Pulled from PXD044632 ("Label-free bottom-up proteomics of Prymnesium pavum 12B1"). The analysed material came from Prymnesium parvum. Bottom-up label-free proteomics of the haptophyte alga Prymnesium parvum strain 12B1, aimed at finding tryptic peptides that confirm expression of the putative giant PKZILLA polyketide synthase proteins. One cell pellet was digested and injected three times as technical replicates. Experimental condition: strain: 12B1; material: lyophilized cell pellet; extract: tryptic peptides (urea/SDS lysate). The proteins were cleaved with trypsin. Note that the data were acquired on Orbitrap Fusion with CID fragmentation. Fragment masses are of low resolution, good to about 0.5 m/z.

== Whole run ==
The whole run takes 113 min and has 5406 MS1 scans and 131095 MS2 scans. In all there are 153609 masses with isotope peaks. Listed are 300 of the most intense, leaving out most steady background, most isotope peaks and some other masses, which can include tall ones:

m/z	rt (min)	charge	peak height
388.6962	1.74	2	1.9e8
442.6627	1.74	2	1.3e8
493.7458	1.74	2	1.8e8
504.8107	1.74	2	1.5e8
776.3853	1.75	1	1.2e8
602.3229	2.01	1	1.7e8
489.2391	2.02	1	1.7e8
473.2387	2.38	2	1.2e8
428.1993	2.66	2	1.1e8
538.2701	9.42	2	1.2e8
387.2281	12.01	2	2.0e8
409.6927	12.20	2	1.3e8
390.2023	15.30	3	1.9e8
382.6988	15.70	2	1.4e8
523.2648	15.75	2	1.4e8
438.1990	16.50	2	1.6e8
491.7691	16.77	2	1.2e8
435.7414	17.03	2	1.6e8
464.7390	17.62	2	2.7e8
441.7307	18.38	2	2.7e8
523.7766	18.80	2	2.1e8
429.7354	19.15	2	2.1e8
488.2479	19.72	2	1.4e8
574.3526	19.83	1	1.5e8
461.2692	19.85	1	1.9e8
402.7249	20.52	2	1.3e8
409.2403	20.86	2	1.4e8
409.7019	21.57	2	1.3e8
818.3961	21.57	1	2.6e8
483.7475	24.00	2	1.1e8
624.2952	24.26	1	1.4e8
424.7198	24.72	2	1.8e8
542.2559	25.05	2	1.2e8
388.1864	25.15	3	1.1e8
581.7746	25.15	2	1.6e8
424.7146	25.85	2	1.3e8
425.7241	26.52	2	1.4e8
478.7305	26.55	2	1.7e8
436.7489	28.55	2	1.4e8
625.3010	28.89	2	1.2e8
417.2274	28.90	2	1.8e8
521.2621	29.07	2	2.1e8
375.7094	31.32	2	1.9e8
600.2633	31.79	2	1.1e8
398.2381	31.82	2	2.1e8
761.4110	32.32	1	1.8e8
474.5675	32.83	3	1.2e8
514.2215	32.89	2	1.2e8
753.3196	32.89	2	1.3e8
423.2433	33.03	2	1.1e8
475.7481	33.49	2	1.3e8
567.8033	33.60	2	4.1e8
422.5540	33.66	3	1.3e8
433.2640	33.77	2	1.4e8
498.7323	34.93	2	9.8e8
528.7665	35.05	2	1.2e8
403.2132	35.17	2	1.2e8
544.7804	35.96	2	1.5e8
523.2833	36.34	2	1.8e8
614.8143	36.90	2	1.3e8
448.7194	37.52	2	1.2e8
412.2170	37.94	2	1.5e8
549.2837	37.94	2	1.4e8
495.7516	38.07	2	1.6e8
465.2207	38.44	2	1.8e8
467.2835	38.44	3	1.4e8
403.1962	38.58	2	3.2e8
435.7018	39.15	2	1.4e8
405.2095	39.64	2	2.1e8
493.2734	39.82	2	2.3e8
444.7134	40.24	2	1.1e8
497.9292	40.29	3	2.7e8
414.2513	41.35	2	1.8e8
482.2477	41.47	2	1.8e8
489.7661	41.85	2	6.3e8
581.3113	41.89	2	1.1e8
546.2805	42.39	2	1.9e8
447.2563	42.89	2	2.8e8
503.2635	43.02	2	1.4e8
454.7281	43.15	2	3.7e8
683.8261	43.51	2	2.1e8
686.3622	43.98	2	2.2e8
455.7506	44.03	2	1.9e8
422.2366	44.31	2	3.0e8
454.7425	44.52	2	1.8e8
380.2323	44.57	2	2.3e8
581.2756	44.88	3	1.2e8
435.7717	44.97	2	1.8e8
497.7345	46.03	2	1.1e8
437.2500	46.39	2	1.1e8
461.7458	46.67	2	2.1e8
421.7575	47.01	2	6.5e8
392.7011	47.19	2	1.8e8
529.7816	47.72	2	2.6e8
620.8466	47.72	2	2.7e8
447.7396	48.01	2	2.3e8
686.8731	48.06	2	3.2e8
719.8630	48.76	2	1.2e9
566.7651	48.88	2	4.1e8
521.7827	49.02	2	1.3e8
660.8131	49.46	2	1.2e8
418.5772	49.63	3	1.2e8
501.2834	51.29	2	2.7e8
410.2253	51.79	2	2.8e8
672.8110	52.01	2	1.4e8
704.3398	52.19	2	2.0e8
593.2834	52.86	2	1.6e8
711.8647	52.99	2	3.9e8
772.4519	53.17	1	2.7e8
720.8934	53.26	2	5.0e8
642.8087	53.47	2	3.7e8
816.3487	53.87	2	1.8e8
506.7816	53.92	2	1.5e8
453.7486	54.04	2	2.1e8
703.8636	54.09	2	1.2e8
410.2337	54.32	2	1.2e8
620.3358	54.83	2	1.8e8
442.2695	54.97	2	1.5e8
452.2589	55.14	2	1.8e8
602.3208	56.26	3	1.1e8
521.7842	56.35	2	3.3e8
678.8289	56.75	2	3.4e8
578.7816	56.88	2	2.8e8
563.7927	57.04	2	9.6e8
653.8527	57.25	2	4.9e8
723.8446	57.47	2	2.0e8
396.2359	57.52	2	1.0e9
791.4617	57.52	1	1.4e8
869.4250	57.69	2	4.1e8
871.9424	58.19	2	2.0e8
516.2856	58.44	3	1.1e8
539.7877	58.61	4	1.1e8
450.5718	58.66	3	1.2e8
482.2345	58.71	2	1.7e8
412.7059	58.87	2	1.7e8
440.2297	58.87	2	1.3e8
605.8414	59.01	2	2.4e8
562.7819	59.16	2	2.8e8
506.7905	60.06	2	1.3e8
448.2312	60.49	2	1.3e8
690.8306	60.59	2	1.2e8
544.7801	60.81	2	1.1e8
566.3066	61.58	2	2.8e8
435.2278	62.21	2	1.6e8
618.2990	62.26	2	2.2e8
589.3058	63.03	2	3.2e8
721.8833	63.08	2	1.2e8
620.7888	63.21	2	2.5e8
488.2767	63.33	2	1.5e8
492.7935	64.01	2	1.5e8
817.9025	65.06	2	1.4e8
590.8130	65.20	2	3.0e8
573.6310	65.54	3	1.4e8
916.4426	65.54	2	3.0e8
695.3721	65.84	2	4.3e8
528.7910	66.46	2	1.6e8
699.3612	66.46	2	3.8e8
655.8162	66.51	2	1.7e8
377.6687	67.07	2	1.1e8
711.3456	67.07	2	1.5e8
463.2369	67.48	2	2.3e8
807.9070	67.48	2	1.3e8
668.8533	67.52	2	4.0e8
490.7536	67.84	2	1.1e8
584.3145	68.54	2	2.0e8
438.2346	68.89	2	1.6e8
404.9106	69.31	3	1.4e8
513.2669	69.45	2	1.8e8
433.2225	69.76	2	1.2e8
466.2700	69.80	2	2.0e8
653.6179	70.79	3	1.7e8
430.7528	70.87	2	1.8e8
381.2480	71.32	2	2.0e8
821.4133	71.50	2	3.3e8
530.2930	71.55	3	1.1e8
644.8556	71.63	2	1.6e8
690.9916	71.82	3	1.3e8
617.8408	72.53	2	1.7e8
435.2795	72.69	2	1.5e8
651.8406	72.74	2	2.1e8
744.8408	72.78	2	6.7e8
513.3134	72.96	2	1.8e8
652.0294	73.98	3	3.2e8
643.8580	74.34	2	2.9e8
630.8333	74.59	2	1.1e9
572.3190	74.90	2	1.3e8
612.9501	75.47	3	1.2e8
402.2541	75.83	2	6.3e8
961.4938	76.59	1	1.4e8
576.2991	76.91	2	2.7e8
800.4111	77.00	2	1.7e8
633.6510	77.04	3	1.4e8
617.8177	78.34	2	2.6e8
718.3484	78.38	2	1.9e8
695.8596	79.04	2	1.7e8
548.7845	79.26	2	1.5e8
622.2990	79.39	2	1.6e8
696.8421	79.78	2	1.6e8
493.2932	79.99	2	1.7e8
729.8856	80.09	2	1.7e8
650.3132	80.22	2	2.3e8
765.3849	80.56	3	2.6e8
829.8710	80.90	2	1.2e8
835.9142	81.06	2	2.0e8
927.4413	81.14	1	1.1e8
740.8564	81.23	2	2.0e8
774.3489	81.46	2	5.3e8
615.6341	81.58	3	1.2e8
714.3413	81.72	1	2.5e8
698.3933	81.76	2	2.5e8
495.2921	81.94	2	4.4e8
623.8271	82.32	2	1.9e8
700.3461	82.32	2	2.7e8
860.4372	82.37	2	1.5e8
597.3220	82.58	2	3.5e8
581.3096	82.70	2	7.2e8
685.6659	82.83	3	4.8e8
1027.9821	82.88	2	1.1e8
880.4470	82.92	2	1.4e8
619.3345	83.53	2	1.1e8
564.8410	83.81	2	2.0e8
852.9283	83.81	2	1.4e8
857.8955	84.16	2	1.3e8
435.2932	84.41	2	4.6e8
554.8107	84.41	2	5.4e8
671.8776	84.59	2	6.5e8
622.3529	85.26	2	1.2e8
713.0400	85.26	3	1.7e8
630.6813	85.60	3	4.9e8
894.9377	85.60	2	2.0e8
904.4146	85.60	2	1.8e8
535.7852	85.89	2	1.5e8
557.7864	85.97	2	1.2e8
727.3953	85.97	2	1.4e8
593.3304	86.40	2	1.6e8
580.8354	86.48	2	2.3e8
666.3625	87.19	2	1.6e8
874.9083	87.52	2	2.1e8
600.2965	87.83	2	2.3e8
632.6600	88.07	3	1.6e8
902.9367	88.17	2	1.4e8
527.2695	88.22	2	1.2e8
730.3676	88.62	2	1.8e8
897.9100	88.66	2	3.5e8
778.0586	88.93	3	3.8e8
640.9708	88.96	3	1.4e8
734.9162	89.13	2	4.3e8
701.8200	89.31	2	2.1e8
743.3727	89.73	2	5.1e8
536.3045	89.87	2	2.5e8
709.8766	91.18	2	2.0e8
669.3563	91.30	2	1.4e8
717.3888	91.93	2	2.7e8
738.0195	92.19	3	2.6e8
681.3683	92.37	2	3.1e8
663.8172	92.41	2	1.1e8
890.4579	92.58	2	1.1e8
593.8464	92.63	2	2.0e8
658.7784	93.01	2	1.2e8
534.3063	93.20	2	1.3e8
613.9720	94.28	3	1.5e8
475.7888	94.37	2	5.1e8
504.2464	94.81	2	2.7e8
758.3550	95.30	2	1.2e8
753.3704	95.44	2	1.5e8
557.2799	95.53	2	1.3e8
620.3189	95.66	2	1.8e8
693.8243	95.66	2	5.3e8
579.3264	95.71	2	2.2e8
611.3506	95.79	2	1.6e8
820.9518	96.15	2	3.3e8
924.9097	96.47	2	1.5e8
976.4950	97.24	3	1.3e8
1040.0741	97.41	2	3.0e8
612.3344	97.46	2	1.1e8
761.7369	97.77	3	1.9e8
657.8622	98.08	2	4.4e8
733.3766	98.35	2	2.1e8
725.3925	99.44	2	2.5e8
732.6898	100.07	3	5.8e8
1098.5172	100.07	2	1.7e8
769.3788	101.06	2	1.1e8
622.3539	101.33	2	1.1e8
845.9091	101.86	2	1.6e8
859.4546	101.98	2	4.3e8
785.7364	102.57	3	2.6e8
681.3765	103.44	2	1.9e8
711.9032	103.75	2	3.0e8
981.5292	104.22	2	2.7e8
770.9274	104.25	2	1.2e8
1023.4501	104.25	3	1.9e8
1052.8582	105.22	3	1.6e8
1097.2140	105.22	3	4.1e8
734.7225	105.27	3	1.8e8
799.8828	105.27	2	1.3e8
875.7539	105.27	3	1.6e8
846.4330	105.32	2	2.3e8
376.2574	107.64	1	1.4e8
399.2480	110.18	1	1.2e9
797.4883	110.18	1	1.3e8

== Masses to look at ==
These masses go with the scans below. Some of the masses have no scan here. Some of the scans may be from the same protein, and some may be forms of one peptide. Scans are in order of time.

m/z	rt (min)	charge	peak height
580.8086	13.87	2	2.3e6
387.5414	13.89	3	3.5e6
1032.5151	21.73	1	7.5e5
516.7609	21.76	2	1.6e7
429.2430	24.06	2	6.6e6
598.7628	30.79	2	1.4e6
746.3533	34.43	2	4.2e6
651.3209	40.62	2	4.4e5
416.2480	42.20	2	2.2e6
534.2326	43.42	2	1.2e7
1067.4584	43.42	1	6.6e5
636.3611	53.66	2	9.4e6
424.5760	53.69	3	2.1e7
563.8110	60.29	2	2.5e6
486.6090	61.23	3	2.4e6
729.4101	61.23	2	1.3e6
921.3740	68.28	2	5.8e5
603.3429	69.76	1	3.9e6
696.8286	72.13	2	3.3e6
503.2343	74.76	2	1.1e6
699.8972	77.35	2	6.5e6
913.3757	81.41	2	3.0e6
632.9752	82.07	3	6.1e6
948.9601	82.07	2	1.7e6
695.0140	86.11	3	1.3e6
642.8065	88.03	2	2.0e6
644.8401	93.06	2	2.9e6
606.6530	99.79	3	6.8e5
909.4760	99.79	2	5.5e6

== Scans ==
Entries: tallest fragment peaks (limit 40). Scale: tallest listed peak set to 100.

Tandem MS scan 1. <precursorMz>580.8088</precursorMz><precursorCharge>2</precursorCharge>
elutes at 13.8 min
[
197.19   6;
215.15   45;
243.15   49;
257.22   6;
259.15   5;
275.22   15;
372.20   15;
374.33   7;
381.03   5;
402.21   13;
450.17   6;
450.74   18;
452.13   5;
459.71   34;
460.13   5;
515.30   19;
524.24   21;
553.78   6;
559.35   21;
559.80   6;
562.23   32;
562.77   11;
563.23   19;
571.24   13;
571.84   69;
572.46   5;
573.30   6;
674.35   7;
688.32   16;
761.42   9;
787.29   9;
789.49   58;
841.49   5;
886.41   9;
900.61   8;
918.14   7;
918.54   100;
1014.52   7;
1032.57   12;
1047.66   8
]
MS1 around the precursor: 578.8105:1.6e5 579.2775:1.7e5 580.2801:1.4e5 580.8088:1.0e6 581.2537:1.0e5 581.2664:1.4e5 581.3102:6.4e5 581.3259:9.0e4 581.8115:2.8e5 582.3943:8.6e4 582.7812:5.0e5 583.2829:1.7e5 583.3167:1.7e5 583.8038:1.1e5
Matches:
- LEETENAVKK	99%
Source protein: Uncharacterized protein (AB1Y20_012916, A0AB34IMQ0)
Annotation: 275.22 y(2) | 374.33 y(3) | 559.35 y(5) | 688.32 y(6) | 789.49 y(7) | 918.54 y(8) | 459.71 y(8) 2+ | 1047.66 y(9) | 524.24 y(9) 2+ | 243.15 b(2) | 372.20 b(3) | 787.29 b(7) | 886.41 b(8) | 1014.52 b(9) | 257.22 y(2)-H2O | 450.74 y(8)-H2O 2+ | 515.30 y(9)-H2O 2+ | 215.15 a(2) | 571.84 parent-H2O 2+

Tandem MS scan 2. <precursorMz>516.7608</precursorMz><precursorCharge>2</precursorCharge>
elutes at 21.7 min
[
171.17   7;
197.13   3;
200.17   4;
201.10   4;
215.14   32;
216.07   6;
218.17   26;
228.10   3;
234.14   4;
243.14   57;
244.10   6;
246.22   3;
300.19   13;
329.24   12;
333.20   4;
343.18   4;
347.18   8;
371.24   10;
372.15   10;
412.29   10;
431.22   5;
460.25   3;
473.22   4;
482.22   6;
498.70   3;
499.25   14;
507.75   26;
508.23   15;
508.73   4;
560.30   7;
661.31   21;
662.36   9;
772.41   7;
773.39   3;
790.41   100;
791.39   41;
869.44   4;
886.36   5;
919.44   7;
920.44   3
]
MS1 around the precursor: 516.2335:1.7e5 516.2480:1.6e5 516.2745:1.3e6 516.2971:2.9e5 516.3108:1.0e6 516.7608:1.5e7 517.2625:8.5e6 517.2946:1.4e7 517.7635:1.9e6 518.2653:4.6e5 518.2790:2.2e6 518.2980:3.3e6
Relative to scan 1, this peptide measures about 128.10 Da lighter. Recurring here: scan 1's b(2), b(3) and b(8). Shifted by that mass: scan 1's y(3) to 246.22 (y(2) here), y(5) to 431.22 (y(4) here), y(6) to 560.30 (y(5) here), y(7) to 661.31 (y(6) here), y(8) to 790.41 (y(7) here).
Matches:
- LEETENAVK	99%
Source protein: Uncharacterized protein (AB1Y20_012916, A0AB34IMQ0)
Annotation: 246.22 y(2) | 431.22 y(4) | 560.30 y(5) | 661.31 y(6) | 790.41 y(7) | 919.44 y(8) | 460.25 y(8) 2+ | 243.14 b(2) | 372.15 b(3) | 473.22 b(4) | 886.36 b(8) | 228.10 y(2)-H2O | 300.19 y(3)-NH3 | 772.41 y(7)-H2O | 869.44 b(8)-NH3 | 215.14 a(2) | 507.75 parent-H2O 2+ | 662.36 y(6) 13C | 791.39 y(7) 13C | 920.44 y(8) 13C

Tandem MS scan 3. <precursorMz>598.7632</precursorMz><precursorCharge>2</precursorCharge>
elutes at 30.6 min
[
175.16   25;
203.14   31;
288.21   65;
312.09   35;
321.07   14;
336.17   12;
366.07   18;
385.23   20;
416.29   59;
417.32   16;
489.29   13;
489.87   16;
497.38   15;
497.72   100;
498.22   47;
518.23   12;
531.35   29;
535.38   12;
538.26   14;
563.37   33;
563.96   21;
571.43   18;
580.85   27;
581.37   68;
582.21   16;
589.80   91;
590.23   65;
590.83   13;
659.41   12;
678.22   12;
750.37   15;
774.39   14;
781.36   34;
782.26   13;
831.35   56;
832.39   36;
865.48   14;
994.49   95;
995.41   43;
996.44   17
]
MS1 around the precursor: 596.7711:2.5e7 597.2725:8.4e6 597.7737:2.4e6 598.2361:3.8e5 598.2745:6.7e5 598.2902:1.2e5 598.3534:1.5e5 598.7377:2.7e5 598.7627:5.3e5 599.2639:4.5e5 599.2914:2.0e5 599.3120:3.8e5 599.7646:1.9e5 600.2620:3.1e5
Matches:
- AMYGDQDPATK	99%
Source protein: TPM domain-containing protein (AB1Y20_005930, A0AB34J340)
Annotation: 416.29 y(4) | 531.35 y(5) | 659.41 y(6) | 774.39 y(7) | 831.35 y(8) | 994.49 y(9) | 497.72 y(9) 2+ | 563.37 y(10) 2+ | 203.14 b(2) | 366.07 b(3) | 538.26 b(5) | 781.36 b(7) | 175.16 a(2) | 589.80 parent-H2O 2+ | 417.32 y(4) 13C | 782.26 b(7) 13C | 832.39 y(8) 13C | 995.41 y(9) 13C

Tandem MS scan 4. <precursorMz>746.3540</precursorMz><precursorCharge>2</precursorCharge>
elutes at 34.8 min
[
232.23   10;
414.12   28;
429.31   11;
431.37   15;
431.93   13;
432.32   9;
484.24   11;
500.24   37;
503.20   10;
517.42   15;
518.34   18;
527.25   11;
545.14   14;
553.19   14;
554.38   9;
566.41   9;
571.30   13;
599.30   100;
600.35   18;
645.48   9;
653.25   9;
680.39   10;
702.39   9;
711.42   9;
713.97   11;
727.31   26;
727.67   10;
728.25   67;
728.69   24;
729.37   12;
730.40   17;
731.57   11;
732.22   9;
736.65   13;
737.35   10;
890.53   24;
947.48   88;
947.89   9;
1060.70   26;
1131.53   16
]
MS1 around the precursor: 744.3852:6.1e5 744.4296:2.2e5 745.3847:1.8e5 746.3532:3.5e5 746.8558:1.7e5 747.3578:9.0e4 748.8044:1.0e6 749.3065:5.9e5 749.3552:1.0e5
Matches:
- SGSEAIGYTAAEHAK	99%
Source protein: Uncharacterized protein (AB1Y20_017257, A0AB34JMW7)
Annotation: 484.24 y(4) | 727.31 y(7) | 890.53 y(8) | 947.48 y(9) | 1060.70 y(10) | 1131.53 y(11) | 566.41 y(11) 2+ | 232.23 b(3) | 431.93 b(5) | 545.14 b(6) | 414.12 b(5)-H2O | 527.25 b(6)-H2O | 737.35 parent-H2O 2+

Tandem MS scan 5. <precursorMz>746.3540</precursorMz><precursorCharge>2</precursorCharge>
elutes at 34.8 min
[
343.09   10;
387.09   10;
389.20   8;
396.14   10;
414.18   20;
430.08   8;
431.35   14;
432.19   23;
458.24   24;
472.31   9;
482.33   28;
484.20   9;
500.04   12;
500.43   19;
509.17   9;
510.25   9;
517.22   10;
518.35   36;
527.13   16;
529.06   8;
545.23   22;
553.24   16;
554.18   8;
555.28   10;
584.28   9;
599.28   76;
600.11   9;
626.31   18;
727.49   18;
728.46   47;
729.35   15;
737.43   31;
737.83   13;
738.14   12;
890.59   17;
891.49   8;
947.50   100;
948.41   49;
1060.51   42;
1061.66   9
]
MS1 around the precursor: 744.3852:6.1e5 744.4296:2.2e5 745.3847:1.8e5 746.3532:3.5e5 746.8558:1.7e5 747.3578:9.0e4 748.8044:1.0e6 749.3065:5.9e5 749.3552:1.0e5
Same precursor as scan 4 and at about the same time. The peaks in common include that scan's b(5), b(6), y(4), y(7), y(8), y(9) and y(10).
Matches:
- SGSEAIGYTAAEHAK	99%
Source protein: Uncharacterized protein (AB1Y20_017257, A0AB34JMW7)
Annotation: 484.20 y(4) | 555.28 y(5) | 626.31 y(6) | 727.49 y(7) | 890.59 y(8) | 947.50 y(9) | 1060.51 y(10) | 432.19 b(5) | 545.23 b(6) | 343.09 b(4)-H2O | 414.18 b(5)-H2O | 584.28 b(7)-H2O | 517.22 a(6) | 737.43 parent-H2O 2+ | 891.49 y(8) 13C | 948.41 y(9) 13C | 1061.66 y(10) 13C

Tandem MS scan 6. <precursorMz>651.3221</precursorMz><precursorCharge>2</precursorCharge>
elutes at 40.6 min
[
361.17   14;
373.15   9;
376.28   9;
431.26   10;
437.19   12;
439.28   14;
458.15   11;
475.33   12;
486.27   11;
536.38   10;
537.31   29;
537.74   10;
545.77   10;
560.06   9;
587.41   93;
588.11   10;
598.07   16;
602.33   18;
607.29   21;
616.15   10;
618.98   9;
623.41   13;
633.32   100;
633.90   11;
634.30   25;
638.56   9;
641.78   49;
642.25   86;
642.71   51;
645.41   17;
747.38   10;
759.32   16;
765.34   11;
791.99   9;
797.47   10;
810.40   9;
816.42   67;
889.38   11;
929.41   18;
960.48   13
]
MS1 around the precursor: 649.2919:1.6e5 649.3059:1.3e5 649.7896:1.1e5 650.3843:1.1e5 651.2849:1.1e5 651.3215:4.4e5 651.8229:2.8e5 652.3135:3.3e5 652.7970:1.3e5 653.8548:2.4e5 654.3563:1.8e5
Matches:
- VSGELGNGINGER	99%
Source protein: Cyclic nucleotide-binding domain-containing protein (AB1Y20_002288, A0AB34JAN9)
Annotation: 361.17 y(3) | 475.33 y(4) | 645.41 y(6) | 759.32 y(7) | 816.42 y(8) | 929.41 y(9) | 373.15 b(4) | 486.27 b(5) | 810.40 b(9)-NH3 | 458.15 y(4)-NH3 or a(5) | 642.25 parent-H2O 2+

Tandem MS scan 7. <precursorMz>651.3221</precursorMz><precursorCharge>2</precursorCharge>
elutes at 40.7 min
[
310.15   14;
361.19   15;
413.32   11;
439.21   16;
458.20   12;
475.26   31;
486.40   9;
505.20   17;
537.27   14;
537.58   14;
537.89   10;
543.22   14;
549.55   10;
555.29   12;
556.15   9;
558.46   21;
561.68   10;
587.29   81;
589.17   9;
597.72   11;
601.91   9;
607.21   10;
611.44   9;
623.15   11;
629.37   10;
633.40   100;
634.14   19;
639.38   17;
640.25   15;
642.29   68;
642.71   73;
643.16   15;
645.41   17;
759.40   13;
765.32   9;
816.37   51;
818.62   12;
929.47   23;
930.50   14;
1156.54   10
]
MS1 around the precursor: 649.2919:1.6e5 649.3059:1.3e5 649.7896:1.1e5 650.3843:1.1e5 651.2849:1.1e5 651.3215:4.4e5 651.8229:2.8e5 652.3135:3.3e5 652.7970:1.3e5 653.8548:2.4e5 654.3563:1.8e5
Same precursor as scan 6 and at about the same time. The peaks in common include scan 6's b(5), y(3), y(4), y(6), y(7), y(8) and y(9).
Matches:
- VSGELGNGINGER	99%
Source protein: Cyclic nucleotide-binding domain-containing protein (AB1Y20_002288, A0AB34JAN9)
Annotation: 361.19 y(3) | 475.26 y(4) | 645.41 y(6) | 759.40 y(7) | 816.37 y(8) | 929.47 y(9) | 558.46 y(11) 2+ | 601.91 y(12) 2+ | 486.40 b(5) | 543.22 b(6) | 639.38 b(7)-H2O | 629.37 a(7) | 458.20 y(4)-NH3 or a(5) | 642.71 parent-H2O 2+ | 930.50 y(9) 13C

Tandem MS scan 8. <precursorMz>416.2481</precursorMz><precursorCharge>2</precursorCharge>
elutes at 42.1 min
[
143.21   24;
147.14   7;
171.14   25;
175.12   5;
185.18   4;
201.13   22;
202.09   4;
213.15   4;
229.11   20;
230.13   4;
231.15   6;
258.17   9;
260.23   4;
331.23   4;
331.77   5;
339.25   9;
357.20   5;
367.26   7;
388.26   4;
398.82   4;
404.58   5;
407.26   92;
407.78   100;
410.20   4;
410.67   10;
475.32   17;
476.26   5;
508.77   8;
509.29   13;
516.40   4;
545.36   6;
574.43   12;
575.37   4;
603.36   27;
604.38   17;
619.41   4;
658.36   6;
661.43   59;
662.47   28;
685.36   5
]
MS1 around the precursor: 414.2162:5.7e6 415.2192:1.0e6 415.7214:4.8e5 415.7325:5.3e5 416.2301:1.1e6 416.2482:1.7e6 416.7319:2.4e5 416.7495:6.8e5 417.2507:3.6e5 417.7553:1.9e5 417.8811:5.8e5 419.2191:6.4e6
Matches:
- GLSVSQIK	95%
Source protein: monogalactosyldiacylglycerol synthase (AB1Y20_018866, A0AB34JPV9)
Annotation: 147.14 y(1) | 260.23 y(2) | 388.26 y(3) | 475.32 y(4) | 574.43 y(5) | 661.43 y(6) | 331.23 y(6) 2+ | 171.14 b(2) | 258.17 b(3) | 357.20 b(4) | 685.36 b(7) | 339.25 b(4)-H2O | 143.21 a(2) | 407.26 parent-H2O 2+ | 476.26 y(4) 13C | 575.37 y(5) 13C | 662.47 y(6) 13C

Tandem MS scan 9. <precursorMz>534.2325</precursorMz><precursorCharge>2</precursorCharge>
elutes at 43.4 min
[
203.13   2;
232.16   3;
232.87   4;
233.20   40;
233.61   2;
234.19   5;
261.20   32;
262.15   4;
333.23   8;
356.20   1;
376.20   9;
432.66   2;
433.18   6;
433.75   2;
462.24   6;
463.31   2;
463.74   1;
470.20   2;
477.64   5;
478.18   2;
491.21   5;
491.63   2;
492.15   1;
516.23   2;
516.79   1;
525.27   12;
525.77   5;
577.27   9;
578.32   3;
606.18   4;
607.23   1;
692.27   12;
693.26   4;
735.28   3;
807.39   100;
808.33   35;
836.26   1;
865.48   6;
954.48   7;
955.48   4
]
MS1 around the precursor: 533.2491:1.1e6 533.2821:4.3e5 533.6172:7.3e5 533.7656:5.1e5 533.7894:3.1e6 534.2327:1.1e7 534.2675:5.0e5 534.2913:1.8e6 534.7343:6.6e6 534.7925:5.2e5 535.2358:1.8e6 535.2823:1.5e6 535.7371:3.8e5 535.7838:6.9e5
Matches:
- LFDDDETGR	99%
Source protein: EF-hand domain-containing protein (AB1Y20_002803, A0AB34JCU7)
Annotation: 232.16 y(2) | 333.23 y(3) | 462.24 y(4) | 577.27 y(5) | 692.27 y(6) | 807.39 y(7) | 954.48 y(8) | 477.64 y(8) 2+ | 261.20 b(2) | 376.20 b(3) | 491.21 b(4) | 606.18 b(5) | 735.28 b(6) | 233.20 a(2) | 525.27 parent-H2O 2+ | 607.23 b(5) 13C | 693.26 y(6) 13C | 808.33 y(7) 13C | 955.48 y(8) 13C

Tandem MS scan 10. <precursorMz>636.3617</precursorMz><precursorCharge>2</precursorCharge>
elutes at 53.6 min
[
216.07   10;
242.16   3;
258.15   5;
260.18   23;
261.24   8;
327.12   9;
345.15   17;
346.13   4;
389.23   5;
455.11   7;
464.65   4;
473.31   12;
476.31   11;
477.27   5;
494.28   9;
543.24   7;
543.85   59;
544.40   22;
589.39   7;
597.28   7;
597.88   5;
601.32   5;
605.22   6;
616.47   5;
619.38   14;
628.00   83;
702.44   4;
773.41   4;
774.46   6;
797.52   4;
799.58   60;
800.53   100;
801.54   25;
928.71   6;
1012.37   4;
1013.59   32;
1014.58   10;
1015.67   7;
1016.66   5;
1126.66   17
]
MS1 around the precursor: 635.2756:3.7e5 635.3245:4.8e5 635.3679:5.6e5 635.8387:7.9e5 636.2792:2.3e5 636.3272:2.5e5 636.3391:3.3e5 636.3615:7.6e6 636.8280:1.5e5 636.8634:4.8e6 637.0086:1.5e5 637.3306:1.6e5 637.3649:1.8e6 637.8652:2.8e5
Matches:
- ADASKPLLSEIK	99%
Source protein: Uncharacterized protein (AB1Y20_012916, A0AB34IMQ0)
Annotation: 260.18 y(2) | 389.23 y(3) | 476.31 y(4) | 589.39 y(5) | 702.44 y(6) | 799.58 y(7) | 258.15 b(3) | 345.15 b(4) | 473.31 b(5) | 242.16 y(2)-H2O | 327.12 b(4)-H2O

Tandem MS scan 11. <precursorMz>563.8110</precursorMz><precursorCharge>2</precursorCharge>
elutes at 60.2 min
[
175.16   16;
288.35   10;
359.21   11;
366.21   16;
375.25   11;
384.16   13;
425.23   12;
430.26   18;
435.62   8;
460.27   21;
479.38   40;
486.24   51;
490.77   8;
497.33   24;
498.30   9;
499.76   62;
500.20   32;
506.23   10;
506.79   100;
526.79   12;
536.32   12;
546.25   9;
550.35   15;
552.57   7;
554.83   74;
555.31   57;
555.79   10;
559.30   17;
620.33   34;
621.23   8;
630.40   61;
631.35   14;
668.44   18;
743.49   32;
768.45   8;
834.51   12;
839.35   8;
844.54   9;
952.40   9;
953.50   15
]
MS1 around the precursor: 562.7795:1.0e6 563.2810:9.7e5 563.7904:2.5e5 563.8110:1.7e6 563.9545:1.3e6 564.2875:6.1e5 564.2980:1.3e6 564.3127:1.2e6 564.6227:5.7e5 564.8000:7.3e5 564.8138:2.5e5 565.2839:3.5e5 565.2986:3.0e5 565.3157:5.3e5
Matches:
- AGPGTIAEAAIR	99%
Source protein: monogalactosyldiacylglycerol synthase (AB1Y20_018866, A0AB34JPV9)
Annotation: 175.16 y(1) | 288.35 y(2) | 359.21 y(3) | 430.26 y(4) | 559.30 y(5) | 630.40 y(6) | 743.49 y(7) | 844.54 y(8) | 499.76 y(10) 2+ | 384.16 b(5) | 497.33 b(6) | 768.45 b(9) | 839.35 b(10) | 952.40 b(11) | 366.21 b(5)-H2O | 479.38 b(6)-H2O | 550.35 b(7)-H2O | 554.83 parent-H2O 2+ | 498.30 b(6) 13C | 631.35 y(6) 13C

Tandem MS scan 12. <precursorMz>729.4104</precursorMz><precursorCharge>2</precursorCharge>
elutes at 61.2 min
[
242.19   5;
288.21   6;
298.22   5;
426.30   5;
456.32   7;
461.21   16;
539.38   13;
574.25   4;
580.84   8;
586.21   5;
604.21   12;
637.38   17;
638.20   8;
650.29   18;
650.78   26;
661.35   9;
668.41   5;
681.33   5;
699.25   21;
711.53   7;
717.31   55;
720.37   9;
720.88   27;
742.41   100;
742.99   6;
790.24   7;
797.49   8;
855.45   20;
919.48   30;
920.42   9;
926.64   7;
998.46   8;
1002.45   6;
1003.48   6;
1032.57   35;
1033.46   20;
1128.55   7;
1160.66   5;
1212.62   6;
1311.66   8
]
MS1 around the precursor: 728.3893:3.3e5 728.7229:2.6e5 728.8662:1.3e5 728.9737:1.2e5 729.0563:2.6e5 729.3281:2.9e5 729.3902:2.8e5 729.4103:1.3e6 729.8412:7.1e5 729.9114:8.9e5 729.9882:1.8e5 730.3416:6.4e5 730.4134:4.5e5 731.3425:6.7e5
Compared with scan 2, the neutral mass is about 425.30 Da heavier. The peaks in common include that scan's y(6) and y(8). Moved by the same mass: scan 2's b(2) to 668.41 (b(6) here), b(3) to 797.49 (b(7) here), b(8) to 1311.66 (b(12) here).
Matches:
- LALKLEETENAVK	99%
Source protein: Uncharacterized protein (AB1Y20_012916, A0AB34IMQ0)
Annotation: 661.35 y(6) | 919.48 y(8) | 1032.57 y(9) | 1160.66 y(10) | 580.84 y(10) 2+ | 637.38 y(11) 2+ | 298.22 b(3) | 426.30 b(4) | 539.38 b(5) | 668.41 b(6) | 797.49 b(7) | 1212.62 b(11) | 1311.66 b(12) | 650.29 b(6)-H2O | 720.37 parent-H2O 2+ | 920.42 y(8) 13C | 1033.46 y(9) 13C

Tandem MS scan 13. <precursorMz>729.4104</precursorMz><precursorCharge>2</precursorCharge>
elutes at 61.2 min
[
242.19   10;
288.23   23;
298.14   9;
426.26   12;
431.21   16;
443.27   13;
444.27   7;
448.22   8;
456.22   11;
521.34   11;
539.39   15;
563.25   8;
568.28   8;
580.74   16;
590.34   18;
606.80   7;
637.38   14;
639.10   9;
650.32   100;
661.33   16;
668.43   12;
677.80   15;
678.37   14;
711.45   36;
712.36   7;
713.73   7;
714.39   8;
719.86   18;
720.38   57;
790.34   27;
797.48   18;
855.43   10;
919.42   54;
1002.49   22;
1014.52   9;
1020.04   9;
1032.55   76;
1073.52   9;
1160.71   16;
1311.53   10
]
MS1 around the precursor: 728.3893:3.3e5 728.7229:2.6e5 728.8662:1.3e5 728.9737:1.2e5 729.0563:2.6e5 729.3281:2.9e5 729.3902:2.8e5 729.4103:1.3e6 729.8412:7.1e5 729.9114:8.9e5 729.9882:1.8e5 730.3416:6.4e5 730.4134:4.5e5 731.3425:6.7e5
Same precursor as scan 12 and at about the same time. The peaks in common include scan 12's b(6), b(7), y(6), y(8), y(9), y(10), y(10) 2+ and y(11) 2+.
Matches:
- LALKLEETENAVK	99%
Source protein: Uncharacterized protein (AB1Y20_012916, A0AB34IMQ0)
Annotation: 431.21 y(4) | 661.33 y(6) | 790.34 y(7) | 919.42 y(8) | 1032.55 y(9) | 1160.71 y(10) | 580.74 y(10) 2+ | 637.38 y(11) 2+ | 298.14 b(3) | 426.26 b(4) | 539.39 b(5) | 668.43 b(6) | 797.48 b(7) | 606.80 b(11) 2+ | 1014.52 y(9)-H2O | 521.34 b(5)-H2O | 650.32 b(6)-H2O | 720.38 parent-H2O 2+

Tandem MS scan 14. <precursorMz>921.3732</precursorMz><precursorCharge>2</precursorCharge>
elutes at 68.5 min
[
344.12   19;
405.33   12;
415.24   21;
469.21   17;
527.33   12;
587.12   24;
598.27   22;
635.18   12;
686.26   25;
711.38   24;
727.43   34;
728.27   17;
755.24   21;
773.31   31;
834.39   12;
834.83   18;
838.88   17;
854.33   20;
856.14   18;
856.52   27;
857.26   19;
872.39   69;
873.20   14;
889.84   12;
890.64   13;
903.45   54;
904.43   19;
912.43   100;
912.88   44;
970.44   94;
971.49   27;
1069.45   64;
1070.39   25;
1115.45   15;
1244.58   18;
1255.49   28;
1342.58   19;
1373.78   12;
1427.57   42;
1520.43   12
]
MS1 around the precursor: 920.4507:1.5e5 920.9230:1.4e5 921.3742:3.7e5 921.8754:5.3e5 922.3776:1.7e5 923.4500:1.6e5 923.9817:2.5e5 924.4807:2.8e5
Matches:
- ADLDGDGEVNEEEFM[Oxidation]R	99%
Source protein: EF-hand domain-containing protein (AB1Y20_002803, A0AB34JCU7)
Annotation: 469.21 y(3) | 598.27 y(4) | 727.43 y(5) | 856.52 y(6) | 970.44 y(7) | 1069.45 y(8) | 1255.49 y(10) | 686.26 y(11) 2+ | 1427.57 y(12) | 415.24 b(4) | 587.12 b(6) | 773.31 b(8) | 872.39 b(9) | 1115.45 b(11) | 1244.58 b(12) | 755.24 b(8)-H2O | 854.33 b(9)-H2O | 912.43 parent-H2O 2+ | 728.27 y(5) 13C | 873.20 b(9) 13C | 971.49 y(7) 13C | 1070.39 y(8) 13C

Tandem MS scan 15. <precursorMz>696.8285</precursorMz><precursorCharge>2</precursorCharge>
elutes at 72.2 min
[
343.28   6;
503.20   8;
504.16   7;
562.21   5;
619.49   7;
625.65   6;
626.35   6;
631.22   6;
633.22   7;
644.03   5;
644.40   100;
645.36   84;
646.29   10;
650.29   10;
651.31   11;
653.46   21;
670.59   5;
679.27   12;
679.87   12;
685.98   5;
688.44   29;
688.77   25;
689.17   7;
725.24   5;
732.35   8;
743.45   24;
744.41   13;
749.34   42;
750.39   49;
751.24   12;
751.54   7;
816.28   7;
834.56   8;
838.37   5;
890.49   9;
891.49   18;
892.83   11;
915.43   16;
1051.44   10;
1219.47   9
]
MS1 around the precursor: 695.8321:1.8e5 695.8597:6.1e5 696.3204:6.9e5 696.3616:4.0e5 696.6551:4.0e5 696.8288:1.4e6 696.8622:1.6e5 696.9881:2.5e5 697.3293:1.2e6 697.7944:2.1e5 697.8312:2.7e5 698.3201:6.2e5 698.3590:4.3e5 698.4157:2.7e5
Matches:
- GVDAC[Carbamidomethyl]FVPSDAVR	90%
Source protein: monogalactosyldiacylglycerol synthase (AB1Y20_018866, A0AB34JPV9)
Annotation: 644.40 y(6) | 743.45 y(7) | 890.49 y(8) | 343.28 b(4) | 503.20 b(5) | 650.29 b(6) | 749.34 b(7) | 626.35 y(6)-H2O | 1219.47 y(11)-NH3 | 633.22 b(6)-NH3 | 915.43 b(9)-H2O | 744.41 y(7) 13C

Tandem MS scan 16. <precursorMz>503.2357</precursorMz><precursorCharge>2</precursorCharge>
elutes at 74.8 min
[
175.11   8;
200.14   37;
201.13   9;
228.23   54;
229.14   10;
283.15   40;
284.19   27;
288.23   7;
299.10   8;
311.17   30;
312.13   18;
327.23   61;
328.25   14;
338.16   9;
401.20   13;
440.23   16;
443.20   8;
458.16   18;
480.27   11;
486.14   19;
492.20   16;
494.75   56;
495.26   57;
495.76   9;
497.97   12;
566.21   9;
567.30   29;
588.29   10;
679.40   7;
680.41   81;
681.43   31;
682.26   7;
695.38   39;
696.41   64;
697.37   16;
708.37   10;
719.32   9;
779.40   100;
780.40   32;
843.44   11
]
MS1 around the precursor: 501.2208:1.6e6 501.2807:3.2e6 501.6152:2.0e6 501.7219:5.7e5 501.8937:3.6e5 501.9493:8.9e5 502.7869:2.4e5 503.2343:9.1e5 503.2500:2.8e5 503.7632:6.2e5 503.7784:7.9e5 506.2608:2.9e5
Matches:
- YFEDLYR	90%
Source protein: Leucine-rich repeat and WD repeat-containing protein 1 (AB1Y20_011931, A0AB34IQ90)
Annotation: 175.11 y(1) | 338.16 y(2) | 566.21 y(4) | 695.38 y(5) | 311.17 b(2) | 440.23 b(3) | 283.15 a(2)

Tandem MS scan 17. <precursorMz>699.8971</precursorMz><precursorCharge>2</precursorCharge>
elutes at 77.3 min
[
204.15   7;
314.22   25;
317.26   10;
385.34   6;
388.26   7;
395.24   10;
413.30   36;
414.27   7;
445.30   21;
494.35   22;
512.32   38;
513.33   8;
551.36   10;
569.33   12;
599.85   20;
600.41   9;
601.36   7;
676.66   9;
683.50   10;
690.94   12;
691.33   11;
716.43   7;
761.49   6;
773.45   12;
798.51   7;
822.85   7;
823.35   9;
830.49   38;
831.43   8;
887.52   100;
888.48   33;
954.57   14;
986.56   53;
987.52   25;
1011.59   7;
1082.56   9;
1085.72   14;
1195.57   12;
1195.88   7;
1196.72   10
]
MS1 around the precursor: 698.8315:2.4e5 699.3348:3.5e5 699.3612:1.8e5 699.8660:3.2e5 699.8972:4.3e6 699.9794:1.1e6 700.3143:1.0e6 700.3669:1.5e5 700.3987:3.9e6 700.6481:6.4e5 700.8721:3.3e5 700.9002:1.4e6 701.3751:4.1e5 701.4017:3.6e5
Matches:
- TVLVVGGGDGVGALGK	99%
Source protein: monogalactosyldiacylglycerol synthase (AB1Y20_018866, A0AB34JPV9)
Annotation: 204.15 y(2) | 317.26 y(3) | 388.26 y(4) | 445.30 y(5) | 601.36 y(7) | 716.43 y(8) | 773.45 y(9) | 830.49 y(10) | 887.52 y(11) | 986.56 y(12) | 1085.72 y(13) | 599.85 y(14) 2+ | 314.22 b(3) | 413.30 b(4) | 512.32 b(5) | 569.33 b(6) | 683.50 b(8) | 798.51 b(9) | 954.57 b(11) | 1011.59 b(12) | 1082.56 b(13) | 1195.57 b(14) | 395.24 b(4)-H2O | 494.35 b(5)-H2O | 551.36 b(6)-H2O | 385.34 a(4) | 690.94 parent-H2O 2+ | 414.27 b(4) 13C | 513.33 b(5) 13C | 831.43 y(10) 13C | 888.48 y(11) 13C | 987.52 y(12) 13C

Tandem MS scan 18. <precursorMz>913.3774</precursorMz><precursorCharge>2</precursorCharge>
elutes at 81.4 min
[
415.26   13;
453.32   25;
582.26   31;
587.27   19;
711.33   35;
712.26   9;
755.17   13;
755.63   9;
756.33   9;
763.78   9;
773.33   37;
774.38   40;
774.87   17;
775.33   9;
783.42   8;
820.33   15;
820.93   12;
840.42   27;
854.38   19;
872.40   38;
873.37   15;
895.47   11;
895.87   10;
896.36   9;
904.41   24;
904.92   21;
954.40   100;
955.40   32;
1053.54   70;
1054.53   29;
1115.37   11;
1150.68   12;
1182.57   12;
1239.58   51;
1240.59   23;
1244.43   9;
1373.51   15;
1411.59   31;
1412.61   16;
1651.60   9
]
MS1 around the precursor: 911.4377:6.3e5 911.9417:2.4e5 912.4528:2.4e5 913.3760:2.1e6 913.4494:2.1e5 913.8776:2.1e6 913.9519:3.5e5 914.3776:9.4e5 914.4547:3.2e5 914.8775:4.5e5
Against scan 14, this peptide measures about 15.99 Da lighter. Shared peaks include scan 14's b(4), b(6), b(8), b(9), b(11) and b(12). Shifted by that mass: scan 14's y(3) to 453.32, y(4) to 582.26, y(5) to 711.33, y(6) to 840.42, y(7) to 954.40.
Matches:
- ADLDGDGEVNEEEFMR	99%
Source protein: EF-hand domain-containing protein (AB1Y20_002803, A0AB34JCU7)
Annotation: 453.32 y(3) | 582.26 y(4) | 711.33 y(5) | 840.42 y(6) | 954.40 y(7) | 1053.54 y(8) | 1182.57 y(9) | 1239.58 y(10) | 1411.59 y(12) | 763.78 y(13) 2+ | 820.33 y(14) 2+ | 415.26 b(4) | 587.27 b(6) | 773.33 b(8) | 872.40 b(9) | 1115.37 b(11) | 1244.43 b(12) | 1373.51 b(13) | 1651.60 b(15) | 854.38 b(9)-H2O | 904.41 parent-H2O 2+ | 712.26 y(5) 13C | 873.37 b(9) 13C | 955.40 y(7) 13C | 1054.53 y(8) 13C | 1240.59 y(10) 13C | 1412.61 y(12) 13C

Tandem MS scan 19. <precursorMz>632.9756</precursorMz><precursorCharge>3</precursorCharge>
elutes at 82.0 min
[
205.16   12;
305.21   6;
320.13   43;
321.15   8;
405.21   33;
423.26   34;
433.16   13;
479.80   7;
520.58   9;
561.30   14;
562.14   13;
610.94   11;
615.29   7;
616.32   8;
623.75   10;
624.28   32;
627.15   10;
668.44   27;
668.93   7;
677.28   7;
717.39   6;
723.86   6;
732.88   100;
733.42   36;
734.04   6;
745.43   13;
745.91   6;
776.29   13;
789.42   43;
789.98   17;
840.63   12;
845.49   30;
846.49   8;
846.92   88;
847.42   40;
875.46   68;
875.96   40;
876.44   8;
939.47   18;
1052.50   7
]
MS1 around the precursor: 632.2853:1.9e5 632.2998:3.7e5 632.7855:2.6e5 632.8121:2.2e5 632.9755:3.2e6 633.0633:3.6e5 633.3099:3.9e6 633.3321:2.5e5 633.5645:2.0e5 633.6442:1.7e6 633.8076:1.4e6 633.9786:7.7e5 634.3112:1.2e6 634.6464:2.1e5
Matches:
- FGDIEDVYLPADKETGK	99%
Source protein: RRM domain-containing protein (AB1Y20_015521, A0AB34JX08)
Annotation: 305.21 y(3) | 845.49 y(8) | 423.26 y(8) 2+ | 479.80 y(9) 2+ | 561.30 y(10) 2+ | 789.42 y(14) 2+ | 846.92 y(15) 2+ | 875.46 y(16) 2+ | 205.16 b(2) | 320.13 b(3) | 433.16 b(4) | 776.29 b(7) | 939.47 b(8) | 1052.50 b(9) | 610.94 y(11) 2+ or b(11) 2+ | 668.44 y(12) 2+ or b(12) 2+ | 627.15 parent-H2O 3+ | 846.49 y(8) 13C

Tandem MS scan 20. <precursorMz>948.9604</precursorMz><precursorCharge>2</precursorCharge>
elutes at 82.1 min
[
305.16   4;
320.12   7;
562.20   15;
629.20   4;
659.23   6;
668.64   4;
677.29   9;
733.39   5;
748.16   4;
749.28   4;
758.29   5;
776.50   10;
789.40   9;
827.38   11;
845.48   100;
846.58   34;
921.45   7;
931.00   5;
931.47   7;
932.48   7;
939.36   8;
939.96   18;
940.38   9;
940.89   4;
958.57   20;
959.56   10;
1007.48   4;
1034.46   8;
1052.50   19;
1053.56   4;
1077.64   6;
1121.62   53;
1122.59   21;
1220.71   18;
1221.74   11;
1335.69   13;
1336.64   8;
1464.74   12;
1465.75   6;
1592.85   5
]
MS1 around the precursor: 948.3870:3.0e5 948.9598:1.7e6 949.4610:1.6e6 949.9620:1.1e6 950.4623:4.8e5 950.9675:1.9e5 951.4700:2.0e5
Same neutral mass as scan 19, at another charge and at about the same time. Shared peaks include that scan's b(3), b(7), b(8), b(9), y(3), y(8) and y(14) 2+.
Matches:
- FGDIEDVYLPADKETGK	99%
Source protein: RRM domain-containing protein (AB1Y20_015521, A0AB34JX08)
Annotation: 305.16 y(3) | 845.48 y(8) | 958.57 y(9) | 1121.62 y(10) | 1220.71 y(11) | 1335.69 y(12) | 668.64 y(12) 2+ | 1464.74 y(13) | 789.40 y(14) 2+ | 320.12 b(3) | 776.50 b(7) | 939.36 b(8) | 1052.50 b(9) | 1592.85 b(14) | 827.38 y(8)-H2O | 758.29 b(7)-H2O | 921.45 b(8)-H2O | 1034.46 b(9)-H2O | 562.20 b(5) or y(5) | 677.29 b(6) or y(6) | 939.96 parent-H2O 2+ | 846.58 y(8) 13C | 959.56 y(9) 13C | 1053.56 b(9) 13C | 1122.59 y(10) 13C | 1221.74 y(11) 13C | 1336.64 y(12) 13C | 1465.75 y(13) 13C

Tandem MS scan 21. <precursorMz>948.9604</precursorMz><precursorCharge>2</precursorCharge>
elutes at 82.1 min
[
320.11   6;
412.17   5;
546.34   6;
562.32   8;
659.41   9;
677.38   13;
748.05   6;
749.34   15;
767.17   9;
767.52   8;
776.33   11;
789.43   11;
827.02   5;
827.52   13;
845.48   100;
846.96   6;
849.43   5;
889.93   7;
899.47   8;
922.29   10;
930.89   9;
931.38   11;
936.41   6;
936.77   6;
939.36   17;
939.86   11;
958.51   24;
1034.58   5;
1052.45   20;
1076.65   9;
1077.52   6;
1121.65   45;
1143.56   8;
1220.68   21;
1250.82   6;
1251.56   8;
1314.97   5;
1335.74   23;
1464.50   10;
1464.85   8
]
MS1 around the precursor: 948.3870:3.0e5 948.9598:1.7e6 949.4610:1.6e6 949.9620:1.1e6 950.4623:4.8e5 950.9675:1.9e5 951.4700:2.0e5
The same precursor as scan 20 and at about the same time. Shared peaks include that scan's b(7), b(8), b(9), y(8), y(9), y(10), y(13) and y(14) 2+.
Matches:
- FGDIEDVYLPADKETGK	99%
Source protein: RRM domain-containing protein (AB1Y20_015521, A0AB34JX08)
Annotation: 845.48 y(8) | 958.51 y(9) | 1121.65 y(10) | 1464.50 y(13) | 789.43 y(14) 2+ | 846.96 y(15) 2+ | 320.11 b(3) | 776.33 b(7) | 939.36 b(8) | 1052.45 b(9) | 827.52 y(8)-H2O | 1034.58 b(9)-H2O | 562.32 b(5) or y(5) | 677.38 y(6) or b(6) | 1220.68 y(11) or b(11) | 1335.74 y(12) or b(12) | 939.86 parent-H2O 2+

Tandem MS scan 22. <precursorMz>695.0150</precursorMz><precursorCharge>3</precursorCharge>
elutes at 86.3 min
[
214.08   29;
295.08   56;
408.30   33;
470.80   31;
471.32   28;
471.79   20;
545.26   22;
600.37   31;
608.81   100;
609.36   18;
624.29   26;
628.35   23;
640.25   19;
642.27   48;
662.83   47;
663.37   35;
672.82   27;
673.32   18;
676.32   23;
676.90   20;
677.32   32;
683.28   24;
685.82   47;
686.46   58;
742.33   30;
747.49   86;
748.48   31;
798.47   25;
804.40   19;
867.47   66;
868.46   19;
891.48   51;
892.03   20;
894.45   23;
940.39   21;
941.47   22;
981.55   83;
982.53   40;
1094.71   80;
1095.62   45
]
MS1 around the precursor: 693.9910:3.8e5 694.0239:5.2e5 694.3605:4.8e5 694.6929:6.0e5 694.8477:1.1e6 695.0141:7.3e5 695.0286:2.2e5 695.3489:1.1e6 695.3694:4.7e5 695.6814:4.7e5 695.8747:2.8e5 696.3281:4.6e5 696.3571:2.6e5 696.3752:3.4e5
Matches:
- DSVAARPGIPEWQMQELR	90%
Source protein: EF-hand domain-containing protein (AB1Y20_002803, A0AB34JCU7)
Annotation: 545.26 y(4) | 676.32 y(5) | 804.40 y(6) | 608.81 y(9) 2+ | 742.33 y(12) 2+ | 891.48 y(15) 2+ | 941.47 y(16) 2+ | 600.37 b(6) | 867.47 b(9) | 640.25 b(12) 2+ | 868.46 b(9) 13C

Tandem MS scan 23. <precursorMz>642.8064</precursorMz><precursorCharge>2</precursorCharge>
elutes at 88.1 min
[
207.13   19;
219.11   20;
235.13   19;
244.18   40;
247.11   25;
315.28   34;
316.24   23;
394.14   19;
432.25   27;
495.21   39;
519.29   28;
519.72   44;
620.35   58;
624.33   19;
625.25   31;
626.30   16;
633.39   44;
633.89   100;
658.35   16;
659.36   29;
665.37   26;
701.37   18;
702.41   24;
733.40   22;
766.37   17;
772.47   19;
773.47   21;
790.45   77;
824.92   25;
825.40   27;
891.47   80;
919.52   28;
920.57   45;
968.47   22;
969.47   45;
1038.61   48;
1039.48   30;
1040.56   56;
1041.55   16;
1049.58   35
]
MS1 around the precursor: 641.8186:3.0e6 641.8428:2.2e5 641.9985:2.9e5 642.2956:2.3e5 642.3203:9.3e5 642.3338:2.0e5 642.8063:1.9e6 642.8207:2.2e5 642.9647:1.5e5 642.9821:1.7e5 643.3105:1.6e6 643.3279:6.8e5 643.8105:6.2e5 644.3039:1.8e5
Matches:
- DMFTGLTSGVEK	99%
Source protein: TPM domain-containing protein (AB1Y20_005930, A0AB34J340)
Annotation: 432.25 y(4) | 519.29 y(5) | 620.35 y(6) | 733.40 y(7) | 790.45 y(8) | 891.47 y(9) | 1038.61 y(10) | 519.72 y(10) 2+ | 247.11 b(2) | 394.14 b(3) | 495.21 b(4) | 665.37 b(6) | 766.37 b(7) | 772.47 y(8)-H2O | 773.47 y(8)-NH3 | 219.11 a(2) | 825.40 a(8) | 633.89 parent-H2O 2+ | 1039.48 y(10) 13C

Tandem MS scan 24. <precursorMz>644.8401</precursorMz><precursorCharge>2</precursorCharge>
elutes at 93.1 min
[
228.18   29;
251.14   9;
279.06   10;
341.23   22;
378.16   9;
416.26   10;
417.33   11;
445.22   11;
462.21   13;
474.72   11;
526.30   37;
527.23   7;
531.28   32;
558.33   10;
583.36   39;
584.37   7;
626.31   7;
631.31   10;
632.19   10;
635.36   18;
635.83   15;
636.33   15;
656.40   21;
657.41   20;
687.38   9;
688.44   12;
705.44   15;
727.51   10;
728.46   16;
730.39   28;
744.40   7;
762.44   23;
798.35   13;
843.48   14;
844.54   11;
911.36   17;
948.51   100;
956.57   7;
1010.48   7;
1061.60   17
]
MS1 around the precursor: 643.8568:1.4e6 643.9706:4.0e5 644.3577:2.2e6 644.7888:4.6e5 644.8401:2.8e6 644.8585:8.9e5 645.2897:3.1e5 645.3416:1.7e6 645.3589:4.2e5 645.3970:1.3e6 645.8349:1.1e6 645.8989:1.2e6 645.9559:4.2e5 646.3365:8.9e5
Matches:
- LNLPNQFWTR	90%
Source protein: TPM domain-containing protein (AB1Y20_005930, A0AB34J340)
Annotation: 462.21 y(3) | 948.51 y(7) | 474.72 y(7) 2+ | 1061.60 y(8) | 531.28 y(8) 2+ | 228.18 b(2) | 341.23 b(3) | 445.22 y(3)-NH3 | 635.83 parent-H2O 2+

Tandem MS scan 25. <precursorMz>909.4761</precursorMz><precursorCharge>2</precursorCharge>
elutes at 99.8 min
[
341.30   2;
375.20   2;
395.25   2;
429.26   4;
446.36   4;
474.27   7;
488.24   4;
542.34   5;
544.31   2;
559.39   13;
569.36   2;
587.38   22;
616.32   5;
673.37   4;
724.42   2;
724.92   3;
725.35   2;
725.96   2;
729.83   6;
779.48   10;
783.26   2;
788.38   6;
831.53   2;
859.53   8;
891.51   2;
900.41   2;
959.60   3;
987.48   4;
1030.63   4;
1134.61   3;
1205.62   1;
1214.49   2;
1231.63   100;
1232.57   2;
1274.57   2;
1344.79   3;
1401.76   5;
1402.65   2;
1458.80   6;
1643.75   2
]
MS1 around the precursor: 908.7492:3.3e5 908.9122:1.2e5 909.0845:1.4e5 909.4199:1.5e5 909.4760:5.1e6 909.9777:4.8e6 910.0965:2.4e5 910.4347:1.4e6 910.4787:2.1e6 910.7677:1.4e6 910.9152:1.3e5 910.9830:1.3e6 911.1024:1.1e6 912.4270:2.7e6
Matches:
- IFVGGLPFQADEQQIR	99%
Source protein: RRM domain-containing protein (AB1Y20_015521, A0AB34JX08)
Annotation: 544.31 y(4) | 673.37 y(5) | 788.38 y(6) | 859.53 y(7) | 987.48 y(8) | 1134.61 y(9) | 1231.63 y(10) | 616.32 y(10) 2+ | 1344.79 y(11) | 1401.76 y(12) | 1458.80 y(13) | 729.83 y(13) 2+ | 779.48 y(14) 2+ | 474.27 b(5) | 587.38 b(6) | 831.53 b(8) | 959.60 b(9) | 1030.63 b(10) | 1643.75 b(15) | 569.36 b(6)-H2O | 446.36 a(5) | 559.39 a(6) | 1232.57 y(10) 13C

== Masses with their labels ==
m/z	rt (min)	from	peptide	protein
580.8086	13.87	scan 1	LEETENAVKK	Uncharacterized protein (A0AB34IMQ0)
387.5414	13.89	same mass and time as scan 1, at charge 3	LEETENAVKK	Uncharacterized protein (A0AB34IMQ0)
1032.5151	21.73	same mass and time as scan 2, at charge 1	LEETENAVK	Uncharacterized protein (A0AB34IMQ0)
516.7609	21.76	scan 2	LEETENAVK	Uncharacterized protein (A0AB34IMQ0)
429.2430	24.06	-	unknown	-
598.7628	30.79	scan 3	AMYGDQDPATK	TPM domain-containing protein (A0AB34J340)
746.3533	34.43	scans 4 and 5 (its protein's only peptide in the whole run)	SGSEAIGYTAAEHAK	Uncharacterized protein (A0AB34JMW7) (rests on one peptide)
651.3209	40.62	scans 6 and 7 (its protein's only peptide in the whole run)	VSGELGNGINGER	Cyclic nucleotide-binding domain-containing protein (A0AB34JAN9) (rests on one peptide)
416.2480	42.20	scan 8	GLSVSQIK	monogalactosyldiacylglycerol synthase (A0AB34JPV9)
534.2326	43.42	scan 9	LFDDDETGR	EF-hand domain-containing protein (A0AB34JCU7)
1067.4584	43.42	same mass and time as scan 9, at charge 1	LFDDDETGR	EF-hand domain-containing protein (A0AB34JCU7)
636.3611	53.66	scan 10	ADASKPLLSEIK	Uncharacterized protein (A0AB34IMQ0)
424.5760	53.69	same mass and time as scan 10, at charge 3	ADASKPLLSEIK	Uncharacterized protein (A0AB34IMQ0)
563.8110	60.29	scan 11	AGPGTIAEAAIR	monogalactosyldiacylglycerol synthase (A0AB34JPV9)
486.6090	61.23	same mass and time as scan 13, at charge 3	LALKLEETENAVK	Uncharacterized protein (A0AB34IMQ0)
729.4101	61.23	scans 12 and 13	LALKLEETENAVK	Uncharacterized protein (A0AB34IMQ0)
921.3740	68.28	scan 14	ADLDGDGEVNEEEFM[Oxidation]R	EF-hand domain-containing protein (A0AB34JCU7)
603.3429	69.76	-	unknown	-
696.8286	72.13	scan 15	GVDAC[Carbamidomethyl]FVPSDAVR	monogalactosyldiacylglycerol synthase (A0AB34JPV9)
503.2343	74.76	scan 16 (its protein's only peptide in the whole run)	YFEDLYR	Leucine-rich repeat and WD repeat-containing protein 1 (A0AB34IQ90) (rests on one peptide)
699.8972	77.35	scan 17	TVLVVGGGDGVGALGK	monogalactosyldiacylglycerol synthase (A0AB34JPV9)
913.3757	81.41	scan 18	ADLDGDGEVNEEEFMR	EF-hand domain-containing protein (A0AB34JCU7)
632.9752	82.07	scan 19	FGDIEDVYLPADKETGK	RRM domain-containing protein (A0AB34JX08)
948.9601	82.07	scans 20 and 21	FGDIEDVYLPADKETGK	RRM domain-containing protein (A0AB34JX08)
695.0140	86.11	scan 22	DSVAARPGIPEWQMQELR	EF-hand domain-containing protein (A0AB34JCU7)
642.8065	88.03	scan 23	DMFTGLTSGVEK	TPM domain-containing protein (A0AB34J340)
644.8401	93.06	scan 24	LNLPNQFWTR	TPM domain-containing protein (A0AB34J340)
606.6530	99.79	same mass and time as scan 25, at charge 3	IFVGGLPFQADEQQIR	RRM domain-containing protein (A0AB34JX08)
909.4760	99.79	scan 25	IFVGGLPFQADEQQIR	RRM domain-containing protein (A0AB34JX08)

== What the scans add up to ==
- Scans 1, 2, 10, 12 and 13: 4 peptides of Uncharacterized protein (AB1Y20_012916, A0AB34IMQ0). These scans cover residues 63-76 and 104-115 of its 254 residues.
- Scans 3, 23 and 24: 3 peptides of TPM domain-containing protein (AB1Y20_005930, A0AB34J340). These scans cover residues 154-163, 214-224 and 233-244 of its 248 residues.
- Scans 8, 11, 15 and 17: 4 peptides of monogalactosyldiacylglycerol synthase (AB1Y20_018866, A0AB34JPV9). These scans cover residues 183-195, 202-209, 247-262 and 330-341 of its 427 residues.
- Scans 9, 14, 18 and 22: 3 peptides of EF-hand domain-containing protein (AB1Y20_002803, A0AB34JCU7). These scans cover residues 64-81, 159-167 and 196-211 of its 224 residues.
- Scans 19, 20, 21 and 25: 2 peptides of RRM domain-containing protein (AB1Y20_015521, A0AB34JX08). These scans cover residues 13-28 and 34-50 of its 172 residues.